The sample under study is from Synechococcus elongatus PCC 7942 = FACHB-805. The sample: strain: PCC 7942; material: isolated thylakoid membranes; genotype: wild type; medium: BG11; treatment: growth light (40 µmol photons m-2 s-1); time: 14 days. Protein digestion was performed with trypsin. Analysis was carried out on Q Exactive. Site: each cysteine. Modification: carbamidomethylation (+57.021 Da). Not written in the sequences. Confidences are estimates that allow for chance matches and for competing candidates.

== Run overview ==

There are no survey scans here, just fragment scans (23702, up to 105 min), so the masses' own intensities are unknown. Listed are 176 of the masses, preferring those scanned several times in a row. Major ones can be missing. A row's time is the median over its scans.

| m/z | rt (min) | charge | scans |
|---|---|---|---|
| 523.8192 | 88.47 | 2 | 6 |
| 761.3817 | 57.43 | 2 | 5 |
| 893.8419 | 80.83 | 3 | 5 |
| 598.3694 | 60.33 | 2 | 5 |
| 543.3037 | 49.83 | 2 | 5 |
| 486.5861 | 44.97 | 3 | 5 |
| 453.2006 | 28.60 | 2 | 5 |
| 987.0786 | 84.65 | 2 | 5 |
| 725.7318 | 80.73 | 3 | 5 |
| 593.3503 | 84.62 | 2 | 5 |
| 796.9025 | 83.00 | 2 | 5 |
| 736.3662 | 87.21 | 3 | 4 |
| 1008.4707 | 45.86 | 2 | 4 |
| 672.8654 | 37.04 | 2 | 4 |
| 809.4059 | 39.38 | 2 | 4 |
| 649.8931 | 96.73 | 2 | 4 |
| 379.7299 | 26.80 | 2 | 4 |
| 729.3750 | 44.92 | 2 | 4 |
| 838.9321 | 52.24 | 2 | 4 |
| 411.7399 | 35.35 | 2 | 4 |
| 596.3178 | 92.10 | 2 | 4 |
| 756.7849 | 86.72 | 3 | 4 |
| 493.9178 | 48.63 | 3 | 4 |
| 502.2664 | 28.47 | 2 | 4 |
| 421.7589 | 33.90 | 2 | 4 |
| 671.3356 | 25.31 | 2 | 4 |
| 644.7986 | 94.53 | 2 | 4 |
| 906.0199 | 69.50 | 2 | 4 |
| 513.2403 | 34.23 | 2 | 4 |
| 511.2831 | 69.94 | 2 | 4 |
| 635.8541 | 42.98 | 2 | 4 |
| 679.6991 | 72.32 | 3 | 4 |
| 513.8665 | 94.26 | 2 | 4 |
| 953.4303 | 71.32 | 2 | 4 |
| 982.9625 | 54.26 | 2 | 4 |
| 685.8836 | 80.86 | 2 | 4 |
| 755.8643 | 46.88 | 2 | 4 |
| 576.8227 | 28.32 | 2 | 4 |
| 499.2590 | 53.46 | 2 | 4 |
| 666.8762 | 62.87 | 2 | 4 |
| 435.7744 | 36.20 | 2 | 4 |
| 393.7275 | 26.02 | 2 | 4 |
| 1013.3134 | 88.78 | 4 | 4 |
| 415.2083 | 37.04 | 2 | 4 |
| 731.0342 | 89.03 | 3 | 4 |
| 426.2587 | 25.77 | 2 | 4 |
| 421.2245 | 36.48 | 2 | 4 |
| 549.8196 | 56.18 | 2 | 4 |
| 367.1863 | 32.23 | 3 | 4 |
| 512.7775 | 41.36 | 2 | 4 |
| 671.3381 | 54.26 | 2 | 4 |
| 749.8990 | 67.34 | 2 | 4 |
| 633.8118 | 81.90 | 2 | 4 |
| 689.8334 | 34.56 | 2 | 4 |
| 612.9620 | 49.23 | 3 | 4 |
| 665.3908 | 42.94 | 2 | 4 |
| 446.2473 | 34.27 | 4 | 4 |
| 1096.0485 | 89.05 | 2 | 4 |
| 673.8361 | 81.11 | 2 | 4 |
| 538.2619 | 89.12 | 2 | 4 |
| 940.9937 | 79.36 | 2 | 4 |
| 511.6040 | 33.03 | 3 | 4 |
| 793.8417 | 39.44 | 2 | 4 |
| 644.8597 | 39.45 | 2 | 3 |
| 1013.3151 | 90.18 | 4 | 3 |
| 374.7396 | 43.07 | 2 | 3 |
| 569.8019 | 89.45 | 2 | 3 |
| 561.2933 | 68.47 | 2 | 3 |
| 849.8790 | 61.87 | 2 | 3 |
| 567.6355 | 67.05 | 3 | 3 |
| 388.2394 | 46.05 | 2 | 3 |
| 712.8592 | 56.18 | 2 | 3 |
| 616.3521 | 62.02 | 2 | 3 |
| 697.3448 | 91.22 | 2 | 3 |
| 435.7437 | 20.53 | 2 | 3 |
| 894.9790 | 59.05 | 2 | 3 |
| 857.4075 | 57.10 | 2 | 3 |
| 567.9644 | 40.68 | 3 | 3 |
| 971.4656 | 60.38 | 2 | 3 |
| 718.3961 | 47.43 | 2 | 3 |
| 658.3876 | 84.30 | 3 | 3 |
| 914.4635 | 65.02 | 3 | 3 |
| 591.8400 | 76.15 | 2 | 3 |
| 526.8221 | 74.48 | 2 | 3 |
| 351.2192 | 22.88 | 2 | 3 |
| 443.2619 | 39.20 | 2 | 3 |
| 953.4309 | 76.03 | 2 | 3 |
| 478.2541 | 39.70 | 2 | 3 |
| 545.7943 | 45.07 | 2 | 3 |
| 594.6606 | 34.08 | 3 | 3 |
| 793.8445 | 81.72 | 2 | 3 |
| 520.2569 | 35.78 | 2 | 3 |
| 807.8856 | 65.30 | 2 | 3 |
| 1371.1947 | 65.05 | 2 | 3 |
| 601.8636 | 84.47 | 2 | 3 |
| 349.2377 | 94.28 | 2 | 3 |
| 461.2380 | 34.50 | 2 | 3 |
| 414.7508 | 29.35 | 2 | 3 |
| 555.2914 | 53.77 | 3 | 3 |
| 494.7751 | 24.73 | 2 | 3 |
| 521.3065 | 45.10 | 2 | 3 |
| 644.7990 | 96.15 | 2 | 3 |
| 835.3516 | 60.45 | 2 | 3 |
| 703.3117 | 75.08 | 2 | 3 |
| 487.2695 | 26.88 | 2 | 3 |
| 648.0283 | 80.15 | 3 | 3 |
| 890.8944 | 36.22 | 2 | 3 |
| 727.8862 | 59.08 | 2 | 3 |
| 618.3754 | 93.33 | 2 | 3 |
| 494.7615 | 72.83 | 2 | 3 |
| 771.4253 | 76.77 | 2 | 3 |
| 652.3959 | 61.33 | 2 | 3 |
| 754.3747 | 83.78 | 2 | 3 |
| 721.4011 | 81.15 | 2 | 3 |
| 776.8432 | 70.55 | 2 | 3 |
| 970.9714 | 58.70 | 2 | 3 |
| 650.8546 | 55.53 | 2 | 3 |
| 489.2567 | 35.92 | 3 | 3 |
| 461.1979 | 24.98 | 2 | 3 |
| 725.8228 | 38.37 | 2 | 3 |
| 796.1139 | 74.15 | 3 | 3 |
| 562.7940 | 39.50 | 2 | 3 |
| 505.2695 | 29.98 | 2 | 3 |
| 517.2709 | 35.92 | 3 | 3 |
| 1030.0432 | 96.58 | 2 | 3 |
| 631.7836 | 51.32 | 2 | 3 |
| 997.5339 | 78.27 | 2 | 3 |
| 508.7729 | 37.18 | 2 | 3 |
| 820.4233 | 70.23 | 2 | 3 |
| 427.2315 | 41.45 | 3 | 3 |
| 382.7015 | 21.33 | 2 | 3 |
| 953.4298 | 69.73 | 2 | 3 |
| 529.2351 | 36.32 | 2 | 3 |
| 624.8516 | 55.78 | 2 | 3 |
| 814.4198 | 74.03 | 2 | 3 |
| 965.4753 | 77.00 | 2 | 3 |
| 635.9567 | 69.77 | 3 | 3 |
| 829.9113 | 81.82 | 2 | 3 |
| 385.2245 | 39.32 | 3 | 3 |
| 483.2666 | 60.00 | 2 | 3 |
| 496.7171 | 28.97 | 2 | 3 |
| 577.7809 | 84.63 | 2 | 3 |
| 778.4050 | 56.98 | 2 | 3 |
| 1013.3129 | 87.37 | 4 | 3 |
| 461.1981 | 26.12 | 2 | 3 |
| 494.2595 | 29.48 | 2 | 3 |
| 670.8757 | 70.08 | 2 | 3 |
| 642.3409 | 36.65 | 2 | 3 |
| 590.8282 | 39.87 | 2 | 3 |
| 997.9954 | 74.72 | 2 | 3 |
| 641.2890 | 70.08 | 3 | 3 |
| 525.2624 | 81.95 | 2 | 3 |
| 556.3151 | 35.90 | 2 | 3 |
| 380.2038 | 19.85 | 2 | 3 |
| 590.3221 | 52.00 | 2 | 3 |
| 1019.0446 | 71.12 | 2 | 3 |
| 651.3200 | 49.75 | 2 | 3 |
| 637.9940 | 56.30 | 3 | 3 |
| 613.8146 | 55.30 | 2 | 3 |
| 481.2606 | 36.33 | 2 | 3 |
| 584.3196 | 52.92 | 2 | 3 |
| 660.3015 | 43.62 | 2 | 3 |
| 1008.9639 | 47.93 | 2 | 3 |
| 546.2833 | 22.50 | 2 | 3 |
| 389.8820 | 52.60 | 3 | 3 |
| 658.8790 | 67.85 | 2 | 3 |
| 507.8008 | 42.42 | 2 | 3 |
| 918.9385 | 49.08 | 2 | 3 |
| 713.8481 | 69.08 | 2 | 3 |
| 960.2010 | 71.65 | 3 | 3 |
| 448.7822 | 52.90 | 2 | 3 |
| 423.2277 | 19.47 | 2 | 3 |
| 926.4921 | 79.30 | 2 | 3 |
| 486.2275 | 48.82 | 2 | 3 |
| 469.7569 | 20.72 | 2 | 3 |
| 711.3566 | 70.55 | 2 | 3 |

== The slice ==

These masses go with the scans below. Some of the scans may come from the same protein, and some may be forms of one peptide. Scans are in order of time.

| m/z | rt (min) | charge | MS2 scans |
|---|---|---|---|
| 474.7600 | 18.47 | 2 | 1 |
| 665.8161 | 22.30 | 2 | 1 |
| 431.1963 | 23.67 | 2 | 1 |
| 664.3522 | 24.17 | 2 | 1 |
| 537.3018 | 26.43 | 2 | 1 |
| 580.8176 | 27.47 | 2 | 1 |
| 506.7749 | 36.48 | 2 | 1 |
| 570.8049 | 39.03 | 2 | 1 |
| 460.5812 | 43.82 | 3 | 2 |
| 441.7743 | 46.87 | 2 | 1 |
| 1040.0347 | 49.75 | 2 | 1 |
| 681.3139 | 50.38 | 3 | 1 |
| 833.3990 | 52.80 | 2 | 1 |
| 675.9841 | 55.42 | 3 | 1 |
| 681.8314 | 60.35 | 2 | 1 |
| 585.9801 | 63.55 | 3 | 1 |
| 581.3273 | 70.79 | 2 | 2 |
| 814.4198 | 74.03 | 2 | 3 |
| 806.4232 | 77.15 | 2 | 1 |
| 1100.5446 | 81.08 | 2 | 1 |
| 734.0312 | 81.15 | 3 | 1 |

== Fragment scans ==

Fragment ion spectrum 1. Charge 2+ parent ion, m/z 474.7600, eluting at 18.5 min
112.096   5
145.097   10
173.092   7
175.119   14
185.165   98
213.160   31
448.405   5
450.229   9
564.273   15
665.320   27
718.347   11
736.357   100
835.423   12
Peptide: IVATNSTSR, very strong
Fragment assignments:
mz,ion
145.097,internal AT-CO
173.092,internal AT
175.119,y1+
185.165,a2+
213.160,b2+
450.229,y4+
564.273,y5+
665.320,y6+
718.347,y7-H2O+
736.357,y7+
835.423,y8+

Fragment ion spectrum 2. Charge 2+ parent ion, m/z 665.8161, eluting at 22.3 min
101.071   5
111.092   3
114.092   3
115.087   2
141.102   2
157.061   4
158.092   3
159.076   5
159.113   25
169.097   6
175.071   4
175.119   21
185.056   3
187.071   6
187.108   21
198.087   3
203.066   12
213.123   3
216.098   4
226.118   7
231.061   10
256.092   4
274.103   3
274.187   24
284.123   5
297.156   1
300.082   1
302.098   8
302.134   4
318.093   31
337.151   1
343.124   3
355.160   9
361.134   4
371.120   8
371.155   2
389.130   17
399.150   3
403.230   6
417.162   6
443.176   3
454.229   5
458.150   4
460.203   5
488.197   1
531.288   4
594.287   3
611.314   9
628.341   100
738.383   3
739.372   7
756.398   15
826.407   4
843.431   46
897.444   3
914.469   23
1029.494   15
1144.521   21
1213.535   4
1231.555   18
Peptide: VSDDASQPQEVR, very strong
Fragment assignments:
mz,ion
101.071,imm Q
158.092,y1-NH3+
159.076,internal AS
159.113,a2+
169.097,b2-H2O+
175.071,internal SD-CO
175.119,y1+
185.056,internal SD-H2O
187.071,internal DA
187.108,b2+
198.087,internal SQ-H2O
203.066,internal SD
216.098,internal SQ
226.118,internal QP
231.061,internal DD
256.092,internal DAS-H2O
274.103,internal DAS
274.187,y2+
284.123,b3-H2O+
300.082,internal SDD-H2O
302.098,internal DDA
302.134,b3+
318.093,internal SDD
337.151,internal PQE-H2O
355.160,internal PQE
389.130,internal SDDA
399.150,b4-H2O+
403.230,y3+
417.162,b4+
454.229,internal PQEV
460.203,a5+
488.197,b5+
531.288,y4+
611.314,y5-NH3+
628.341,y5+
738.383,y6-H2O+
739.372,y6-NH3+
756.398,y6+
826.407,y7-NH3+
843.431,y7+
897.444,y8-NH3+
914.469,y8+
1029.494,y9+
1144.521,y10+
1213.535,y11-H2O+
1231.555,y11+

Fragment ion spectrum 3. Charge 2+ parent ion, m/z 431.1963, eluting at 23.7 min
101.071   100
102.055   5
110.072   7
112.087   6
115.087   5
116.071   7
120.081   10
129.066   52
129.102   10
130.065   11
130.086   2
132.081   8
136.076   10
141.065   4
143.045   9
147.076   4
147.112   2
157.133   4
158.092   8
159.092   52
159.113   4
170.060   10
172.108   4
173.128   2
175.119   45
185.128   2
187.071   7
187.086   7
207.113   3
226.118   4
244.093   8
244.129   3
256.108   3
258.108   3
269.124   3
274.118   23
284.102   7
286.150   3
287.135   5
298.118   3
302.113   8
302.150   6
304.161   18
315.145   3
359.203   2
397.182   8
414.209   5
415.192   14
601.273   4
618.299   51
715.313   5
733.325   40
Peptide: GADWQER, strong
Fragment assignments:
mz,ion
101.071,a2+
102.055,imm E
112.087,imm R-NH3
129.066,b2+
158.092,y1-NH3+
159.092,imm W
175.119,y1+
187.071,internal AD
244.093,b3+
258.108,internal QE
274.118,internal DW-CO
286.150,y2-H2O+
287.135,y2-NH3+
302.113,internal DW
304.161,y2+
315.145,internal WQ
414.209,y3-H2O+
415.192,y3-NH3+
601.273,y4-NH3+
618.299,y4+
715.313,y5-H2O+
733.325,y5+

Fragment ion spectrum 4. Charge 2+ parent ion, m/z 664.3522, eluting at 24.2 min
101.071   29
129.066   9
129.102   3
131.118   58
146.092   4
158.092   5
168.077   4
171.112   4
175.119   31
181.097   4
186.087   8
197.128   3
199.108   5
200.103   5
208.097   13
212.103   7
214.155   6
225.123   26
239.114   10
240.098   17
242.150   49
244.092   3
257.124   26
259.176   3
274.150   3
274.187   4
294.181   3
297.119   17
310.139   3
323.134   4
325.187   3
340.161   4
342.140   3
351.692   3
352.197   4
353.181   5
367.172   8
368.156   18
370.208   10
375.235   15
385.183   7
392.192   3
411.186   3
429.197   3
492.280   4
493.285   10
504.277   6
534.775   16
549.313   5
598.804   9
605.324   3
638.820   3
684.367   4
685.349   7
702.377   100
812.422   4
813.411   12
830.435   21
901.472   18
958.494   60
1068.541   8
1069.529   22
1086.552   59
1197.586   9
Peptide: LQQGAQPTETVR, very strong
Fragment assignments:
mz,ion
101.071,imm Q
129.066,internal GA
158.092,y1-NH3+
171.112,internal PT-CO
175.119,y1+
181.097,internal PT-H2O
186.087,internal QG
199.108,internal PT
200.103,internal AQ
214.155,a2+
225.123,b2-NH3+
242.150,b2+
257.124,internal QQ
274.187,y2+
351.692,y6++
352.197,b3-H2O+
353.181,b3-NH3+
370.208,b3+
375.235,y3+
385.183,internal QQGA
429.197,internal PTET
504.277,y4+
534.775,y10-H2O++
598.804,y11-H2O++
605.324,y5+
684.367,y6-H2O+
685.349,y6-NH3+
702.377,y6+
812.422,y7-H2O+
813.411,y7-NH3+
830.435,y7+
901.472,y8+
958.494,y9+
1068.541,y10-H2O+
1069.529,y10-NH3+
1086.552,y10+
1197.586,y11-NH3+

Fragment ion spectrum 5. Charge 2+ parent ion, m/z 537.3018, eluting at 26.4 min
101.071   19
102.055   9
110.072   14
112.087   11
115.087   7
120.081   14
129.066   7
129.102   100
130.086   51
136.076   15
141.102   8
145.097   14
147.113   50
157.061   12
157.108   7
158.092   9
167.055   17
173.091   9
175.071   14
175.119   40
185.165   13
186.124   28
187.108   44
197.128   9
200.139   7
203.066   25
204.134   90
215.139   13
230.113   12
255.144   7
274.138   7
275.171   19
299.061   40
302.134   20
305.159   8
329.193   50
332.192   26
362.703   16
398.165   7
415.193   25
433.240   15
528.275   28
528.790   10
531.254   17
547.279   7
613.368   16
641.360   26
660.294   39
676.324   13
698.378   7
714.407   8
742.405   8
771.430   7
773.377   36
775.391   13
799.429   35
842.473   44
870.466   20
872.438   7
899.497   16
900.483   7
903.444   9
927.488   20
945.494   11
Peptide: REELLTGAGK, very strong
Fragment assignments:
mz,ion
102.055,imm E
112.087,imm R-NH3
129.102,y1-H2O+
130.086,y1-NH3+
147.113,y1+
186.124,y2-H2O+
187.108,y2-NH3+
204.134,y2+
230.113,internal TGA
275.171,y3+
332.192,y4+
362.703,b6-H2O++
398.165,b3-NH3+
415.193,b3+
433.240,y5+
528.275,b4+
528.790,p-NH3++
613.368,a5+
641.360,b5+
742.405,b6+
771.430,y8-NH3+
799.429,b7+
842.473,a8+
870.466,b8+
899.497,a9+
927.488,b9+

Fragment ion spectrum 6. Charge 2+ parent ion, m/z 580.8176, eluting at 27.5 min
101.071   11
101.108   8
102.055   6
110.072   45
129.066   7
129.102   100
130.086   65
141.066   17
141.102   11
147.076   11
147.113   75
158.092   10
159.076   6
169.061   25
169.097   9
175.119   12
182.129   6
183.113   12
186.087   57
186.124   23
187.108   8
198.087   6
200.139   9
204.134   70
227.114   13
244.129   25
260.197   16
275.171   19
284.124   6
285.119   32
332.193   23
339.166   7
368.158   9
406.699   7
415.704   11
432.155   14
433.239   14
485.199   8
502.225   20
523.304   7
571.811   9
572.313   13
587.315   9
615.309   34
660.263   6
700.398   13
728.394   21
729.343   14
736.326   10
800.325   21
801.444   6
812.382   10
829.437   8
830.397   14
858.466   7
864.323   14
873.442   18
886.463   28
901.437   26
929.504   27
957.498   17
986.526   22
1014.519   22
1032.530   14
Against scan 5, the neutral mass is about 87.03 Da heavier. The peaks in common include that scan's y1+, y2+, y3+, y4+ and y5+. Shifted by that mass: that scan's b3+ to 502.225 (b4+ here), b4+ to 615.309 (b5+ here), b5+ to 728.394 (b6+ here), b6+ to 829.437 (b7+ here), b7+ to 886.463 (b8+ here).
Peptide: SREELLTGAGK, very strong
Fragment assignments:
mz,ion
101.108,imm K
102.055,imm E
129.102,y1-H2O+
130.086,y1-NH3+
147.113,y1+
186.087,internal GAG
186.124,y2-H2O+
187.108,y2-NH3+
204.134,y2+
227.114,b2-NH3+
275.171,y3+
332.193,y4+
433.239,y5+
485.199,b4-NH3+
502.225,b4+
571.811,p-H2O++
572.313,p-H2O++ isotope
587.315,a5+
615.309,b5+
700.398,a6+
728.394,b6+
801.444,a7+
829.437,b7+
858.466,a8+
886.463,b8+
929.504,a9+
957.498,b9+
986.526,a10+
1014.519,b10+

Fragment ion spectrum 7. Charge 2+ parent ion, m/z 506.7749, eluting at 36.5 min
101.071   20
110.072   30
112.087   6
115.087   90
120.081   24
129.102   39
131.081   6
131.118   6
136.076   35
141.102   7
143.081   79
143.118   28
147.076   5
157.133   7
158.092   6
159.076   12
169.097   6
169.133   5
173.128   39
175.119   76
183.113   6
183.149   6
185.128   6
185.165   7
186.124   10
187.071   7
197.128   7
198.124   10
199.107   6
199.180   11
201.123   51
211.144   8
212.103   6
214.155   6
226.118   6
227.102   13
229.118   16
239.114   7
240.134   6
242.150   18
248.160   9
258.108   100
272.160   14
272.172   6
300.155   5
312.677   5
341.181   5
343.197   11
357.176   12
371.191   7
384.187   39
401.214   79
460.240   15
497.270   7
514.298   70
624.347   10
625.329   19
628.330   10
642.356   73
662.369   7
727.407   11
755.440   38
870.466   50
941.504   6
Peptide: AADLQLPER, very strong
Fragment assignments:
mz,ion
101.071,imm Q
112.087,imm R-NH3
115.087,a2+
143.081,b2+
158.092,y1-NH3+
159.076,internal AD-CO
175.119,y1+
183.149,internal LP-CO
187.071,internal AD
199.107,internal PE-CO
201.123,internal DL-CO
211.144,internal LP
214.155,internal LQ-CO
227.102,internal PE
229.118,internal DL
242.150,internal LQ
258.108,b3+
300.155,internal ADL
312.677,y5-H2O++
343.197,a4+
357.176,internal DLQ
371.191,b4+
384.187,y3-NH3+
401.214,y3+
497.270,y4-NH3+
514.298,y4+
624.347,y5-H2O+
625.329,y5-NH3+
642.356,y5+
755.440,y6+
870.466,y7+
941.504,y8+

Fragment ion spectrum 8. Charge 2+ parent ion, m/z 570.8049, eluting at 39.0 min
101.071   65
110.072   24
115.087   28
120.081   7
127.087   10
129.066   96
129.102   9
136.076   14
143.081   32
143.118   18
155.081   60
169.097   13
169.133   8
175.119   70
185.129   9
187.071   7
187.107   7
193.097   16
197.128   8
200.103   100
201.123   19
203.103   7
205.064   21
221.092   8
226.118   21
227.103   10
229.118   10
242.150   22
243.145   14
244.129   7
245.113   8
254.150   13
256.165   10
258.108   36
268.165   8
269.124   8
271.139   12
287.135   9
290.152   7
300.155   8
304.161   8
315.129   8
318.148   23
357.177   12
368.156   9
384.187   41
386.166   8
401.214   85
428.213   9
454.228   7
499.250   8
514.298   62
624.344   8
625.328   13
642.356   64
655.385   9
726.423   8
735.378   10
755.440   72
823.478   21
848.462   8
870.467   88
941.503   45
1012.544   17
Relative to scan 7, this peptide measures about 128.06 Da heavier. The peaks in common include scan 7's y1+, y3+, y4+, y5+, y6+, y7+ and y8+. Shifted by that mass: that scan's b2+ to 271.139 (b4+ here), b3+ to 386.166 (b5+ here), b4+ to 499.250 (b6+ here).
Peptide: GAAADLQLPER, very strong
Fragment assignments:
mz,ion
101.071,a2+
115.087,internal AA-CO
129.066,b2+
143.081,internal AA
175.119,y1+
187.071,internal AD
200.103,b3+
201.123,internal DL-CO
227.103,internal PE
229.118,internal DL
242.150,internal LQ
243.145,a4+
258.108,internal AAD
271.139,b4+
287.135,y2-NH3+
300.155,internal ADL
304.161,y2+
357.177,internal DLQ
368.156,b5-H2O+
384.187,y3-NH3+
386.166,b5+
401.214,y3+
428.213,internal ADLQ
499.250,b6+
514.298,y4+
624.344,y5-H2O+
625.328,y5-NH3+
642.356,y5+
755.440,y6+
870.467,y7+
941.503,y8+
1012.544,y9+

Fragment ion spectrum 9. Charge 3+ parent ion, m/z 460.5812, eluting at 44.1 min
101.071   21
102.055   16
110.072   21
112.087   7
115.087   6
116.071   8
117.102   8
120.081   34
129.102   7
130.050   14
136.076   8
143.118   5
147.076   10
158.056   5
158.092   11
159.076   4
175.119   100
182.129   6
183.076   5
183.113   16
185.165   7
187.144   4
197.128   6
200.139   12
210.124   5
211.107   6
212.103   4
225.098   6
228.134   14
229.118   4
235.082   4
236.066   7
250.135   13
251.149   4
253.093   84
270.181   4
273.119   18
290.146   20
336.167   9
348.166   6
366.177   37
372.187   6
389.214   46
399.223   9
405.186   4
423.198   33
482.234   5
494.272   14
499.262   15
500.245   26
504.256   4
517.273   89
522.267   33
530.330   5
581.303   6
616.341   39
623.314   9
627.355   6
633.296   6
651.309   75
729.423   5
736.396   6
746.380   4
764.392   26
Peptide: DHLGVEIVQVDR, very strong
Fragment assignments:
mz,ion
101.071,imm Q
102.055,imm E
110.072,imm H
112.087,imm R-NH3
158.092,y1-NH3+
175.119,y1+
200.139,internal VQ-CO
211.107,internal VE-H2O
212.103,b4++
225.098,a2+
228.134,internal VQ
229.118,internal VE
235.082,b2-H2O+
250.135,y4-H2O++
251.149,internal HL
253.093,b2+
270.181,internal LGV
273.119,y2-NH3+
290.146,y2+
348.166,b3-H2O+
366.177,b3+
372.187,y3-NH3+
389.214,y3+
399.223,internal LGVE
405.186,b4-H2O+
423.198,b4+
494.272,a5+
499.262,y4-H2O+
500.245,y4-NH3+
504.256,b5-H2O+
517.273,y4+
522.267,b5+
616.341,y5+
623.314,a6+
633.296,b6-H2O+
651.309,b6+
729.423,y6+
736.396,a7+
746.380,b7-H2O+
764.392,b7+

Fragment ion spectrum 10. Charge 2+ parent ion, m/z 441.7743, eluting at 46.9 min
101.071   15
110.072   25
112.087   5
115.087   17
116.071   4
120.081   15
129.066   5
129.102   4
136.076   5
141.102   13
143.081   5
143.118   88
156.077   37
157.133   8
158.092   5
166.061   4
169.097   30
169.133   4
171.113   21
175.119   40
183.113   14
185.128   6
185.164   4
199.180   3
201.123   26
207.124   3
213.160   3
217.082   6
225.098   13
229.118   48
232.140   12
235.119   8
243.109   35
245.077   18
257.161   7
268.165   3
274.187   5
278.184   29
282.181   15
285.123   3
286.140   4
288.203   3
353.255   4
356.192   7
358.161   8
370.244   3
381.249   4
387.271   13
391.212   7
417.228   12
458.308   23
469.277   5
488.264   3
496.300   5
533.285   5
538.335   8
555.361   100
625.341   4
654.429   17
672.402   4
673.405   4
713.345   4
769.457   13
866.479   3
Peptide: LDVPAIVR, very strong
Fragment assignments:
mz,ion
112.087,imm R-NH3
158.092,y1-NH3+
175.119,y1+
201.123,a2+
229.118,b2+
257.161,y2-NH3+
268.165,internal VPA
274.187,y2+
278.184,y5++
282.181,internal PAI
370.244,y3-NH3+
381.249,internal VPAI
387.271,y3+
458.308,y4+
538.335,y5-NH3+
555.361,y5+
654.429,y6+
769.457,y7+

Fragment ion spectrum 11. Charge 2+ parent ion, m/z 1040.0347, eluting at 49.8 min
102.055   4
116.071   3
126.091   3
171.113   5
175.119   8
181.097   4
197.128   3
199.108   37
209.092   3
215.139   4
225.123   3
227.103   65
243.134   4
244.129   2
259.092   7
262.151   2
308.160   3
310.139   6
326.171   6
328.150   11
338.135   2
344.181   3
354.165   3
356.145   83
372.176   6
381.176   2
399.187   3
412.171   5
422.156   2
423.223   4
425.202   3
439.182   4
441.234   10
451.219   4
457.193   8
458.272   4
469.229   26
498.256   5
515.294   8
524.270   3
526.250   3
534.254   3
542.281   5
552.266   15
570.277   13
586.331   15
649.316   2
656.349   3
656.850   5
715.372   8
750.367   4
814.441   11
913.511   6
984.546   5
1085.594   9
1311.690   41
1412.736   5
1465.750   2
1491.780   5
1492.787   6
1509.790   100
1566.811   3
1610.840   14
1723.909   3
Peptide: PEELTPTPETAVVEAGPVSR, very strong
Fragment assignments:
mz,ion
102.055,imm E
171.113,internal AV
175.119,y1+
197.128,internal PV
199.108,a2+
209.092,b2-H2O+
215.139,internal LT
225.123,internal EL-H2O
227.103,b2+
243.134,internal EL
259.092,internal EE
262.151,y2+
326.171,internal ELT-H2O
328.150,a3+
338.135,b3-H2O+
344.181,internal ELT
354.165,internal EEL-H2O
356.145,b3+
372.176,internal EEL
399.187,internal PETA
425.202,internal PTPE
441.234,a4+
451.219,b4-H2O+
458.272,y4+
469.229,b4+
498.256,internal PETAV
515.294,y5+
526.250,internal PTPET
542.281,a5+
552.266,b5-H2O+
570.277,b5+
586.331,y6+
649.316,b6-H2O+
656.349,y13++
656.850,y13++ isotope
715.372,y7+
750.367,b7-H2O+
814.441,y8+
913.511,y9+
984.546,y10+
1085.594,y11+
1311.690,y13+
1412.736,y14+
1491.780,y15-H2O+
1492.787,y15-H2O+ isotope
1509.790,y15+
1610.840,y16+
1723.909,y17+

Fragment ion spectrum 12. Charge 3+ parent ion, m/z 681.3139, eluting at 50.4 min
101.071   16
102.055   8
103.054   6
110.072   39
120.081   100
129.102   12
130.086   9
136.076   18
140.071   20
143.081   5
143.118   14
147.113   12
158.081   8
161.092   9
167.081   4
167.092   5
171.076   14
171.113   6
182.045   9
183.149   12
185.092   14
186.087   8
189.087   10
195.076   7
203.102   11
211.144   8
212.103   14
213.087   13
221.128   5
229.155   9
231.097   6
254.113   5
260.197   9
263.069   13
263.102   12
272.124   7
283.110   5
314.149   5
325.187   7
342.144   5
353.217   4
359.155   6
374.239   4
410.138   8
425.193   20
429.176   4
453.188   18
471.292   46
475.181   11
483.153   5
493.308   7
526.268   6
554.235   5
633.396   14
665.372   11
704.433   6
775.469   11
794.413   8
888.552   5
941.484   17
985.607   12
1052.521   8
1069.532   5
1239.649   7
Peptide: ETFDM(ox)YGIQFEGHPNLK, very strong
Fragment assignments:
mz,ion
101.071,imm Q
102.055,a1+
110.072,imm H
120.081,imm F
129.102,y1-H2O+
130.086,y1-NH3+
136.076,imm Y
143.118,internal GI-CO
147.113,y1+
171.113,internal GI
203.102,a2+
212.103,internal PN
213.087,b2-H2O+
231.097,b2+
260.197,y2+
263.069,internal DM(ox)
263.102,internal FD
325.187,internal PNL
374.239,y3+
410.138,internal FDM(ox)
471.292,y4+
475.181,b4-H2O+
483.153,internal DM(ox)YG
526.268,y9-H2O++
665.372,y6+
794.413,y7+
941.484,y8+
1052.521,y9-NH3+
1069.532,y9+
1239.649,y11+

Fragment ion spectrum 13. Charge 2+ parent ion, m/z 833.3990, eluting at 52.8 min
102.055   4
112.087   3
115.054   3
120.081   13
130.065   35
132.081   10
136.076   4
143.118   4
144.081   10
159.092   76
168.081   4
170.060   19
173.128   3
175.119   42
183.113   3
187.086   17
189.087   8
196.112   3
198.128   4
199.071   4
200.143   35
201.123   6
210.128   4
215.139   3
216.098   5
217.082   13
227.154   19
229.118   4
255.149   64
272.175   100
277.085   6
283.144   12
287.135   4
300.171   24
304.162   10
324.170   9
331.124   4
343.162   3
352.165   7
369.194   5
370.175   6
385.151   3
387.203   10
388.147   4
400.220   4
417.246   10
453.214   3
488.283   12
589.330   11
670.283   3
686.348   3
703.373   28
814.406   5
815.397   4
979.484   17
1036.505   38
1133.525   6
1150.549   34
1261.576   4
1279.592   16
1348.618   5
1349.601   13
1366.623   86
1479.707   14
Peptide: WLSENGFENTALER, very strong
Fragment assignments:
mz,ion
102.055,imm E
112.087,imm R-NH3
120.081,imm F
159.092,imm W
173.128,internal LS-CO
175.119,y1+
183.113,internal LS-H2O
189.087,internal SE-CO
199.071,internal SE-H2O
201.123,internal LS
216.098,internal NT
217.082,internal SE
272.175,a2+
287.135,y2-NH3+
300.171,b2+
304.162,y2+
331.124,internal SEN
369.194,b3-H2O+
387.203,b3+
388.147,internal SENG
400.220,y3-NH3+
417.246,y3+
488.283,y4+
589.330,y5+
670.283,b6-NH3+
686.348,y6-NH3+
703.373,y6+
814.406,y7-H2O+
815.397,y7-NH3+
979.484,y8+
1036.505,y9+
1133.525,y10-NH3+
1150.549,y10+
1261.576,y11-H2O+
1279.592,y11+
1348.618,y12-H2O+
1349.601,y12-NH3+
1366.623,y12+
1479.707,y13+

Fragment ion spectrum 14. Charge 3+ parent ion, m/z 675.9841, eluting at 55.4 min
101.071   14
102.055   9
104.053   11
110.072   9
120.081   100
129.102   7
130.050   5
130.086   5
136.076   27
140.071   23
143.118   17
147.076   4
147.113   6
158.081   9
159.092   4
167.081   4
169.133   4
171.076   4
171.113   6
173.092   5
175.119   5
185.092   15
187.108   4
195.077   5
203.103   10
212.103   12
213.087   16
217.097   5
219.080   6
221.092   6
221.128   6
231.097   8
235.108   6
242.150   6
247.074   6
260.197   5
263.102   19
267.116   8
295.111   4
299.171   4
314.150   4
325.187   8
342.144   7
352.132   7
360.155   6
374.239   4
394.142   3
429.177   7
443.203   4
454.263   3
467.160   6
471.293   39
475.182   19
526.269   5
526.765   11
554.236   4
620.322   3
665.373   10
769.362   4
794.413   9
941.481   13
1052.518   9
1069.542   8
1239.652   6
Against scan 12, this peptide measures about 15.99 Da lighter. Shared peaks include scan 12's y2+, y3+, y4+, y6+, y7+, y8+, y9+ and y11+.
Peptide: ETFDMYGIQFEGHPNLK, very strong
Fragment assignments:
mz,ion
101.071,imm Q
102.055,a1+
104.053,imm M
110.072,imm H
120.081,imm F
129.102,y1-H2O+
130.086,y1-NH3+
136.076,imm Y
143.118,internal GI-CO
147.113,y1+
171.113,internal GI
203.103,a2+
212.103,internal PN
213.087,b2-H2O+
219.080,internal DM-CO
221.092,internal YG
231.097,b2+
235.108,internal FD-CO
242.150,internal IQ
247.074,internal DM
260.197,y2+
263.102,internal FD
267.116,internal MY-CO
295.111,internal MY
299.171,internal GIQ
325.187,internal PNL
352.132,internal MYG
360.155,b3-H2O+
374.239,y3+
394.142,internal FDM
454.263,y4-NH3+
467.160,internal DMYG
471.293,y4+
475.182,b4-H2O+
526.269,y9-H2O++
526.765,y9-NH3++
620.322,y11++
665.373,y6+
794.413,y7+
941.481,y8+
1052.518,y9-NH3+
1069.542,y9+
1239.652,y11+

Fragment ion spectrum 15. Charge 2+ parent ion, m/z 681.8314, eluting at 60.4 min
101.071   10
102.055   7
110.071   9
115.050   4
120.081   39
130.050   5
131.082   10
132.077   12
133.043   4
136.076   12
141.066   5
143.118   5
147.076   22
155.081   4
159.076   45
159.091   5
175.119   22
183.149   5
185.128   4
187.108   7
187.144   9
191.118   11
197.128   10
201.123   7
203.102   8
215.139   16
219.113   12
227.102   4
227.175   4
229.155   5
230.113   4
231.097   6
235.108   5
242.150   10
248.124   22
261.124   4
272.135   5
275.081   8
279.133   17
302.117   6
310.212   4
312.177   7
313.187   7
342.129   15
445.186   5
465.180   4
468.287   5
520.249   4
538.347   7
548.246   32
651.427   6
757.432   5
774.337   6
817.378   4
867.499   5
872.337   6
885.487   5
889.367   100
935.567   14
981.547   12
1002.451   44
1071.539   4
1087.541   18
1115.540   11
Peptide: RDFEPEDLITGA, very strong
Fragment assignments:
mz,ion
102.055,imm E
120.081,imm F
131.082,internal TG-CO
141.066,internal TG-H2O
147.076,y2+
159.076,internal TG
187.144,internal IT-CO
197.128,internal IT-H2O
215.139,internal IT
227.102,internal EP
227.175,internal LI
230.113,y3-H2O+
248.124,y3+
272.135,b2+
342.129,internal PED
445.186,b7++
520.249,a4+
548.246,b4+
774.337,b6+
872.337,b7-NH3+
889.367,b7+
1002.451,b8+
1087.541,a9+
1115.540,b9+

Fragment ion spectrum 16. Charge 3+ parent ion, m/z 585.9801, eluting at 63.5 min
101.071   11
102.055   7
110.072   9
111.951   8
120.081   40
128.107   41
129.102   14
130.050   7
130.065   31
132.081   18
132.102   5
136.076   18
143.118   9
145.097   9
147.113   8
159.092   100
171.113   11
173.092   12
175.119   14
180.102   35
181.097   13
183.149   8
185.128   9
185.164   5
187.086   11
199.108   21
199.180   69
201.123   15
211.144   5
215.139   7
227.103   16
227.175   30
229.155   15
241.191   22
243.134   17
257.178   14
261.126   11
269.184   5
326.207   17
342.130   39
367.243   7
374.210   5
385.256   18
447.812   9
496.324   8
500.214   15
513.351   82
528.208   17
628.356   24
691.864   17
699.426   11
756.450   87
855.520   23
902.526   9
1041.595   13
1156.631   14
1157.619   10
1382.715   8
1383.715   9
Peptide: ILM(ox)PEDWVGWPLRK, very strong
Fragment assignments:
mz,ion
102.055,imm E
129.102,y1-H2O+
147.113,y1+
159.092,imm W
183.149,internal PL-CO
199.108,internal PE-CO
199.180,a2+
211.144,internal PL
227.103,internal PE
227.175,b2+
257.178,y4++
261.126,internal LM(ox)
342.130,internal PED
367.243,internal PLR
374.210,b3+
496.324,y4-NH3+
513.351,y4+
528.208,internal PEDW
691.864,y11++
699.426,y5+
756.450,y6+
855.520,y7+
1041.595,y8+
1156.631,y9+
1382.715,y11+
1383.715,y11+ isotope

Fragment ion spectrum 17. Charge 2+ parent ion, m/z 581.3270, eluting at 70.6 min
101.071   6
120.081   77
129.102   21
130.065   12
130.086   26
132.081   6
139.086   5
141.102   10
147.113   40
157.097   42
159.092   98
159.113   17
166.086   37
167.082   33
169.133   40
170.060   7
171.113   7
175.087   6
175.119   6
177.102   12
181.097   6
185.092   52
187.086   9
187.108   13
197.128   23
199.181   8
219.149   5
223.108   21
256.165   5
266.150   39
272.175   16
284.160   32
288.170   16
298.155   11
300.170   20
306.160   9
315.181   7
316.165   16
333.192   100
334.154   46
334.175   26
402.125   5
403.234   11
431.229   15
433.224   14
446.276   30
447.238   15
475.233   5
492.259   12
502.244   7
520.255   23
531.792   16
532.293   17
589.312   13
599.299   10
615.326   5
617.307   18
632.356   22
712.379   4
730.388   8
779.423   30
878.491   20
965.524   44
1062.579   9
Peptide: VPSVFWIWK, very strong
Fragment assignments:
mz,ion
120.081,imm F
129.102,y1-H2O+
130.086,y1-NH3+
147.113,y1+
157.097,internal PS-CO
159.092,imm W
159.113,internal SV-CO
167.082,internal PS-H2O
169.133,a2+
185.092,internal PS
187.108,internal SV
197.128,b2+
256.165,a3+
266.150,b3-H2O+
272.175,internal WI-CO
284.160,b3+
300.170,internal WI
306.160,internal FW-CO
315.181,y2-H2O+
316.165,y2-NH3+
333.192,y2+
334.154,internal FW
334.175,internal SVF
431.229,internal PSVF
433.224,internal VFW
446.276,y3+
447.238,internal FWI
520.255,internal SVFW
531.792,y8++
532.293,y8++ isotope
615.326,y4-NH3+
617.307,internal PSVFW
632.356,y4+
730.388,internal PSVFWI
779.423,y5+
878.491,y6+
965.524,y7+
1062.579,y8+

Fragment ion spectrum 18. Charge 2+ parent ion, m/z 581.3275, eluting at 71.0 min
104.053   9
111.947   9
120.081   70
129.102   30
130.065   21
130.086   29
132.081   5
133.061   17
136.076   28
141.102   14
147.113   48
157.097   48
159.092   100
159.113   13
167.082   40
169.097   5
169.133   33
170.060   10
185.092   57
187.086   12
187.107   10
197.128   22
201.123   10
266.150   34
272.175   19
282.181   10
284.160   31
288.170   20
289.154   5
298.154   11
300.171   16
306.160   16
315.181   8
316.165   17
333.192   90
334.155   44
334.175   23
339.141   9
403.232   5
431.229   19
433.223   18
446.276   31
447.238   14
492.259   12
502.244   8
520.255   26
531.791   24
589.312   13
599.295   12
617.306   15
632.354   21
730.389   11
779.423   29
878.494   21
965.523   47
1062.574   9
The same precursor as scan 17 and at about the same time. Recurring here: scan 17's y2+, y3+, y4+, y5+, y6+, y7+, y8+ and y8++.
Peptide: VPSVFWIWK, very strong
Fragment assignments:
mz,ion
120.081,imm F
129.102,y1-H2O+
130.086,y1-NH3+
147.113,y1+
157.097,internal PS-CO
159.092,imm W
159.113,internal SV-CO
167.082,internal PS-H2O
169.097,internal SV-H2O
169.133,a2+
185.092,internal PS
187.107,internal SV
197.128,b2+
266.150,b3-H2O+
272.175,internal WI-CO
284.160,b3+
300.171,internal WI
306.160,internal FW-CO
315.181,y2-H2O+
316.165,y2-NH3+
333.192,y2+
334.155,internal FW
334.175,internal SVF
431.229,internal PSVF
433.223,internal VFW
446.276,y3+
447.238,internal FWI
520.255,internal SVFW
531.791,y8++
617.306,internal PSVFW
632.354,y4+
730.389,internal PSVFWI
779.423,y5+
878.494,y6+
965.523,y7+
1062.574,y8+

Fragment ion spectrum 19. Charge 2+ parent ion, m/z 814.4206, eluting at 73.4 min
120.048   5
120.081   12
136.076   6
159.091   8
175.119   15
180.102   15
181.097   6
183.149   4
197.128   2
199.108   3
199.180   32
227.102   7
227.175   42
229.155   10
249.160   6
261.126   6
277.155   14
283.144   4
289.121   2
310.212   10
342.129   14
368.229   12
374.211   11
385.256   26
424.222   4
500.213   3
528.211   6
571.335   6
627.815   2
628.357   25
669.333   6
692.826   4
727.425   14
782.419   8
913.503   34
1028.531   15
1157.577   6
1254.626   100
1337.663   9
Compared with scan 16, the neutral mass is about 128.09 Da lighter. Recurring here: that scan's b2+ and b3+. Moved by the same mass: that scan's y4+ to 385.256 (y3+ here), y5+ to 571.335 (y4+ here), y6+ to 628.357 (y5+ here), y7+ to 727.425 (y6+ here), y8+ to 913.503 (y7+ here).
Peptide: ILM(ox)PEDWVGWPLR, very strong
Fragment assignments:
mz,ion
159.091,imm W
175.119,y1+
199.108,internal PE-CO
199.180,a2+
227.102,internal PE
227.175,b2+
261.126,internal LM(ox)
310.212,b3-CH4SO+
342.129,internal PED
368.229,y3-NH3+
374.211,b3+
385.256,y3+
528.211,internal PEDW
571.335,y4+
627.815,y10++
628.357,y5+
692.826,y11-NH3++
727.425,y6+
782.419,p-CH4SO++
913.503,y7+
1028.531,y8+
1157.577,y9+
1254.626,y10+
1337.663,y11-CH4SO+

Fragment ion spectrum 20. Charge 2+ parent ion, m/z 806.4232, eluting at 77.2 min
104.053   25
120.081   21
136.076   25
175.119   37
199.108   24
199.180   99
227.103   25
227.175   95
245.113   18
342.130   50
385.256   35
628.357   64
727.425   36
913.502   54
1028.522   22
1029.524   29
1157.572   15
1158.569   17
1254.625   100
Relative to scan 19, the neutral mass is about 15.99 Da lighter. The peaks in common include scan 19's y1+, y3+, y5+, y6+, y7+, y8+, y9+ and y10+.
Peptide: ILMPEDWVGWPLR, very strong
Fragment assignments:
mz,ion
104.053,imm M
175.119,y1+
199.108,internal PE-CO
199.180,a2+
227.103,internal PE
227.175,b2+
342.130,internal PED
385.256,y3+
628.357,y5+
727.425,y6+
913.502,y7+
1028.522,y8+
1029.524,y8+ isotope
1157.572,y9+
1158.569,y9+ isotope
1254.625,y10+

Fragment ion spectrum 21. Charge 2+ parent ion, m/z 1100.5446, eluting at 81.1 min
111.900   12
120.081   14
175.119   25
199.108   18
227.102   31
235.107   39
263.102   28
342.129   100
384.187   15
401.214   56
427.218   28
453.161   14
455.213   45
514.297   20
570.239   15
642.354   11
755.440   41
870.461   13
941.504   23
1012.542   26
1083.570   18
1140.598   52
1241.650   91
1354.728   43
Against scan 8, the neutral mass is about 1059.48 Da heavier. The peaks in common include scan 8's y1+, y3+, y4+, y5+, y6+, y7+, y8+ and y9+.
Peptide: DFEPEDLITGAAADLQLPER, very strong
Fragment assignments:
mz,ion
120.081,imm F
175.119,y1+
199.108,internal EP-CO
227.102,internal EP
235.107,a2+
263.102,b2+
342.129,internal PED
384.187,y3-NH3+
401.214,y3+
455.213,internal PEDL
514.297,y4+
642.354,y5+
755.440,y6+
870.461,y7+
941.504,y8+
1012.542,y9+
1083.570,y10+
1140.598,y11+
1241.650,y12+
1354.728,y13+

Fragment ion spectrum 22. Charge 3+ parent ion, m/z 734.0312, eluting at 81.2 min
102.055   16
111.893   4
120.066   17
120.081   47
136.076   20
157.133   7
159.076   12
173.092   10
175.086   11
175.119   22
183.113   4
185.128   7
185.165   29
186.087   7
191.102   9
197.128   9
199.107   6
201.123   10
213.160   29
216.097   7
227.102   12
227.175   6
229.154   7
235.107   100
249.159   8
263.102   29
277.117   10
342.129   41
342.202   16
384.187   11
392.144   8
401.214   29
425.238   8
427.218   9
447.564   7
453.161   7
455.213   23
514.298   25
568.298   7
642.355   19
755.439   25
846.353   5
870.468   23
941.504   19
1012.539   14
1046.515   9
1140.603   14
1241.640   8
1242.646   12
The same neutral mass as scan 21, at another charge and at about the same time. The peaks in common include scan 21's y4+, y5+, y6+, y7+, y8+, y9+, y11+ and y12+.
Peptide: DFEPEDLITGAAADLQLPER, very strong
Fragment assignments:
mz,ion
102.055,imm E
120.081,imm F
159.076,internal TG
175.119,y1+
199.107,internal EP-CO
227.102,internal EP
227.175,internal LI
235.107,a2+
263.102,b2+
277.117,internal FE
342.129,internal PED
342.202,internal DLI
384.187,y3-NH3+
392.144,b3+
401.214,y3+
455.213,internal PEDL
514.298,y4+
568.298,internal PEDLI
642.355,y5+
755.439,y6+
846.353,b7+
870.468,y7+
941.504,y8+
1012.539,y9+
1140.603,y11+
1241.640,y12+

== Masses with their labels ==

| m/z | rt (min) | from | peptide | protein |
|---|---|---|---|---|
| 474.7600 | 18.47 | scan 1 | IVATNSTSR | rpsP |
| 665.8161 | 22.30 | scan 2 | VSDDASQPQEVR | ndhJ |
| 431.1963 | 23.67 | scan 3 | GADWQER | ndhJ |
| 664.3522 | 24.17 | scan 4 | LQQGAQPTETVR | rpsP |
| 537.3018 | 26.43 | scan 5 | REELLTGAGK | NADH-quinone oxidoreductase subunit J (Q31NJ4) |
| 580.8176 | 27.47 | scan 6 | SREELLTGAGK | NADH-quinone oxidoreductase subunit J (Q31NJ4) |
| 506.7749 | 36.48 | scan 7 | AADLQLPER | NADH-quinone oxidoreductase subunit J (Q31NJ4) |
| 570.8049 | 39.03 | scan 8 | GAAADLQLPER | NADH-quinone oxidoreductase subunit J (Q31NJ4) |
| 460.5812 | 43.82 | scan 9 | DHLGVEIVQVDR | ndhJ |
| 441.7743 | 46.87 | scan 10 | LDVPAIVR | rpsP |
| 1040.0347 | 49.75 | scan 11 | PEELTPTPETAVVEAGPVSR | ndhJ |
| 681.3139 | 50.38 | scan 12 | ETFDM(ox)YGIQFEGHPNLK | ndhJ |
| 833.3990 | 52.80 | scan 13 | WLSENGFENTALER | ndhJ |
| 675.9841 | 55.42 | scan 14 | ETFDMYGIQFEGHPNLK | ndhJ |
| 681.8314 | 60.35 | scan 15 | RDFEPEDLITGA | NADH-quinone oxidoreductase subunit J (Q31NJ4) |
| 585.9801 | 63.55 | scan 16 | ILM(ox)PEDWVGWPLRK | ndhJ |
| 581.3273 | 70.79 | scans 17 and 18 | VPSVFWIWK | ndhJ |
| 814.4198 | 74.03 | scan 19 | ILM(ox)PEDWVGWPLR | ndhJ |
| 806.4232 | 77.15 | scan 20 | ILMPEDWVGWPLR | ndhJ |
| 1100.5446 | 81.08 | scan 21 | DFEPEDLITGAAADLQLPER | NADH-quinone oxidoreductase subunit J (Q31NJ4) |
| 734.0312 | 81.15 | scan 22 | DFEPEDLITGAAADLQLPER | NADH-quinone oxidoreductase subunit J (Q31NJ4) |

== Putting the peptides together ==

- Scans 1, 4 and 10: 3 peptides of Small ribosomal subunit protein bS16 (rpsP, Q31MB7). These scans cover residues 19-27, 48-55 and 57-68 of its 82 residues.
- Scans 2, 3, 9, 11, 12, 13, 14, 16, 17, 18, 19 and 20: 9 peptides of NAD(P)H-quinone oxidoreductase subunit J (ndhJ, Q31P07). These scans cover residues 2-47, 88-99, 111-143 and 145-158 of its 172 residues.
- Scans 5, 6, 7, 8, 15, 21 and 22: 6 peptides of NADH-quinone oxidoreductase subunit J (Synpcc7942_1345, Q31NJ4). These scans cover residues 169-200 of its 201 residues.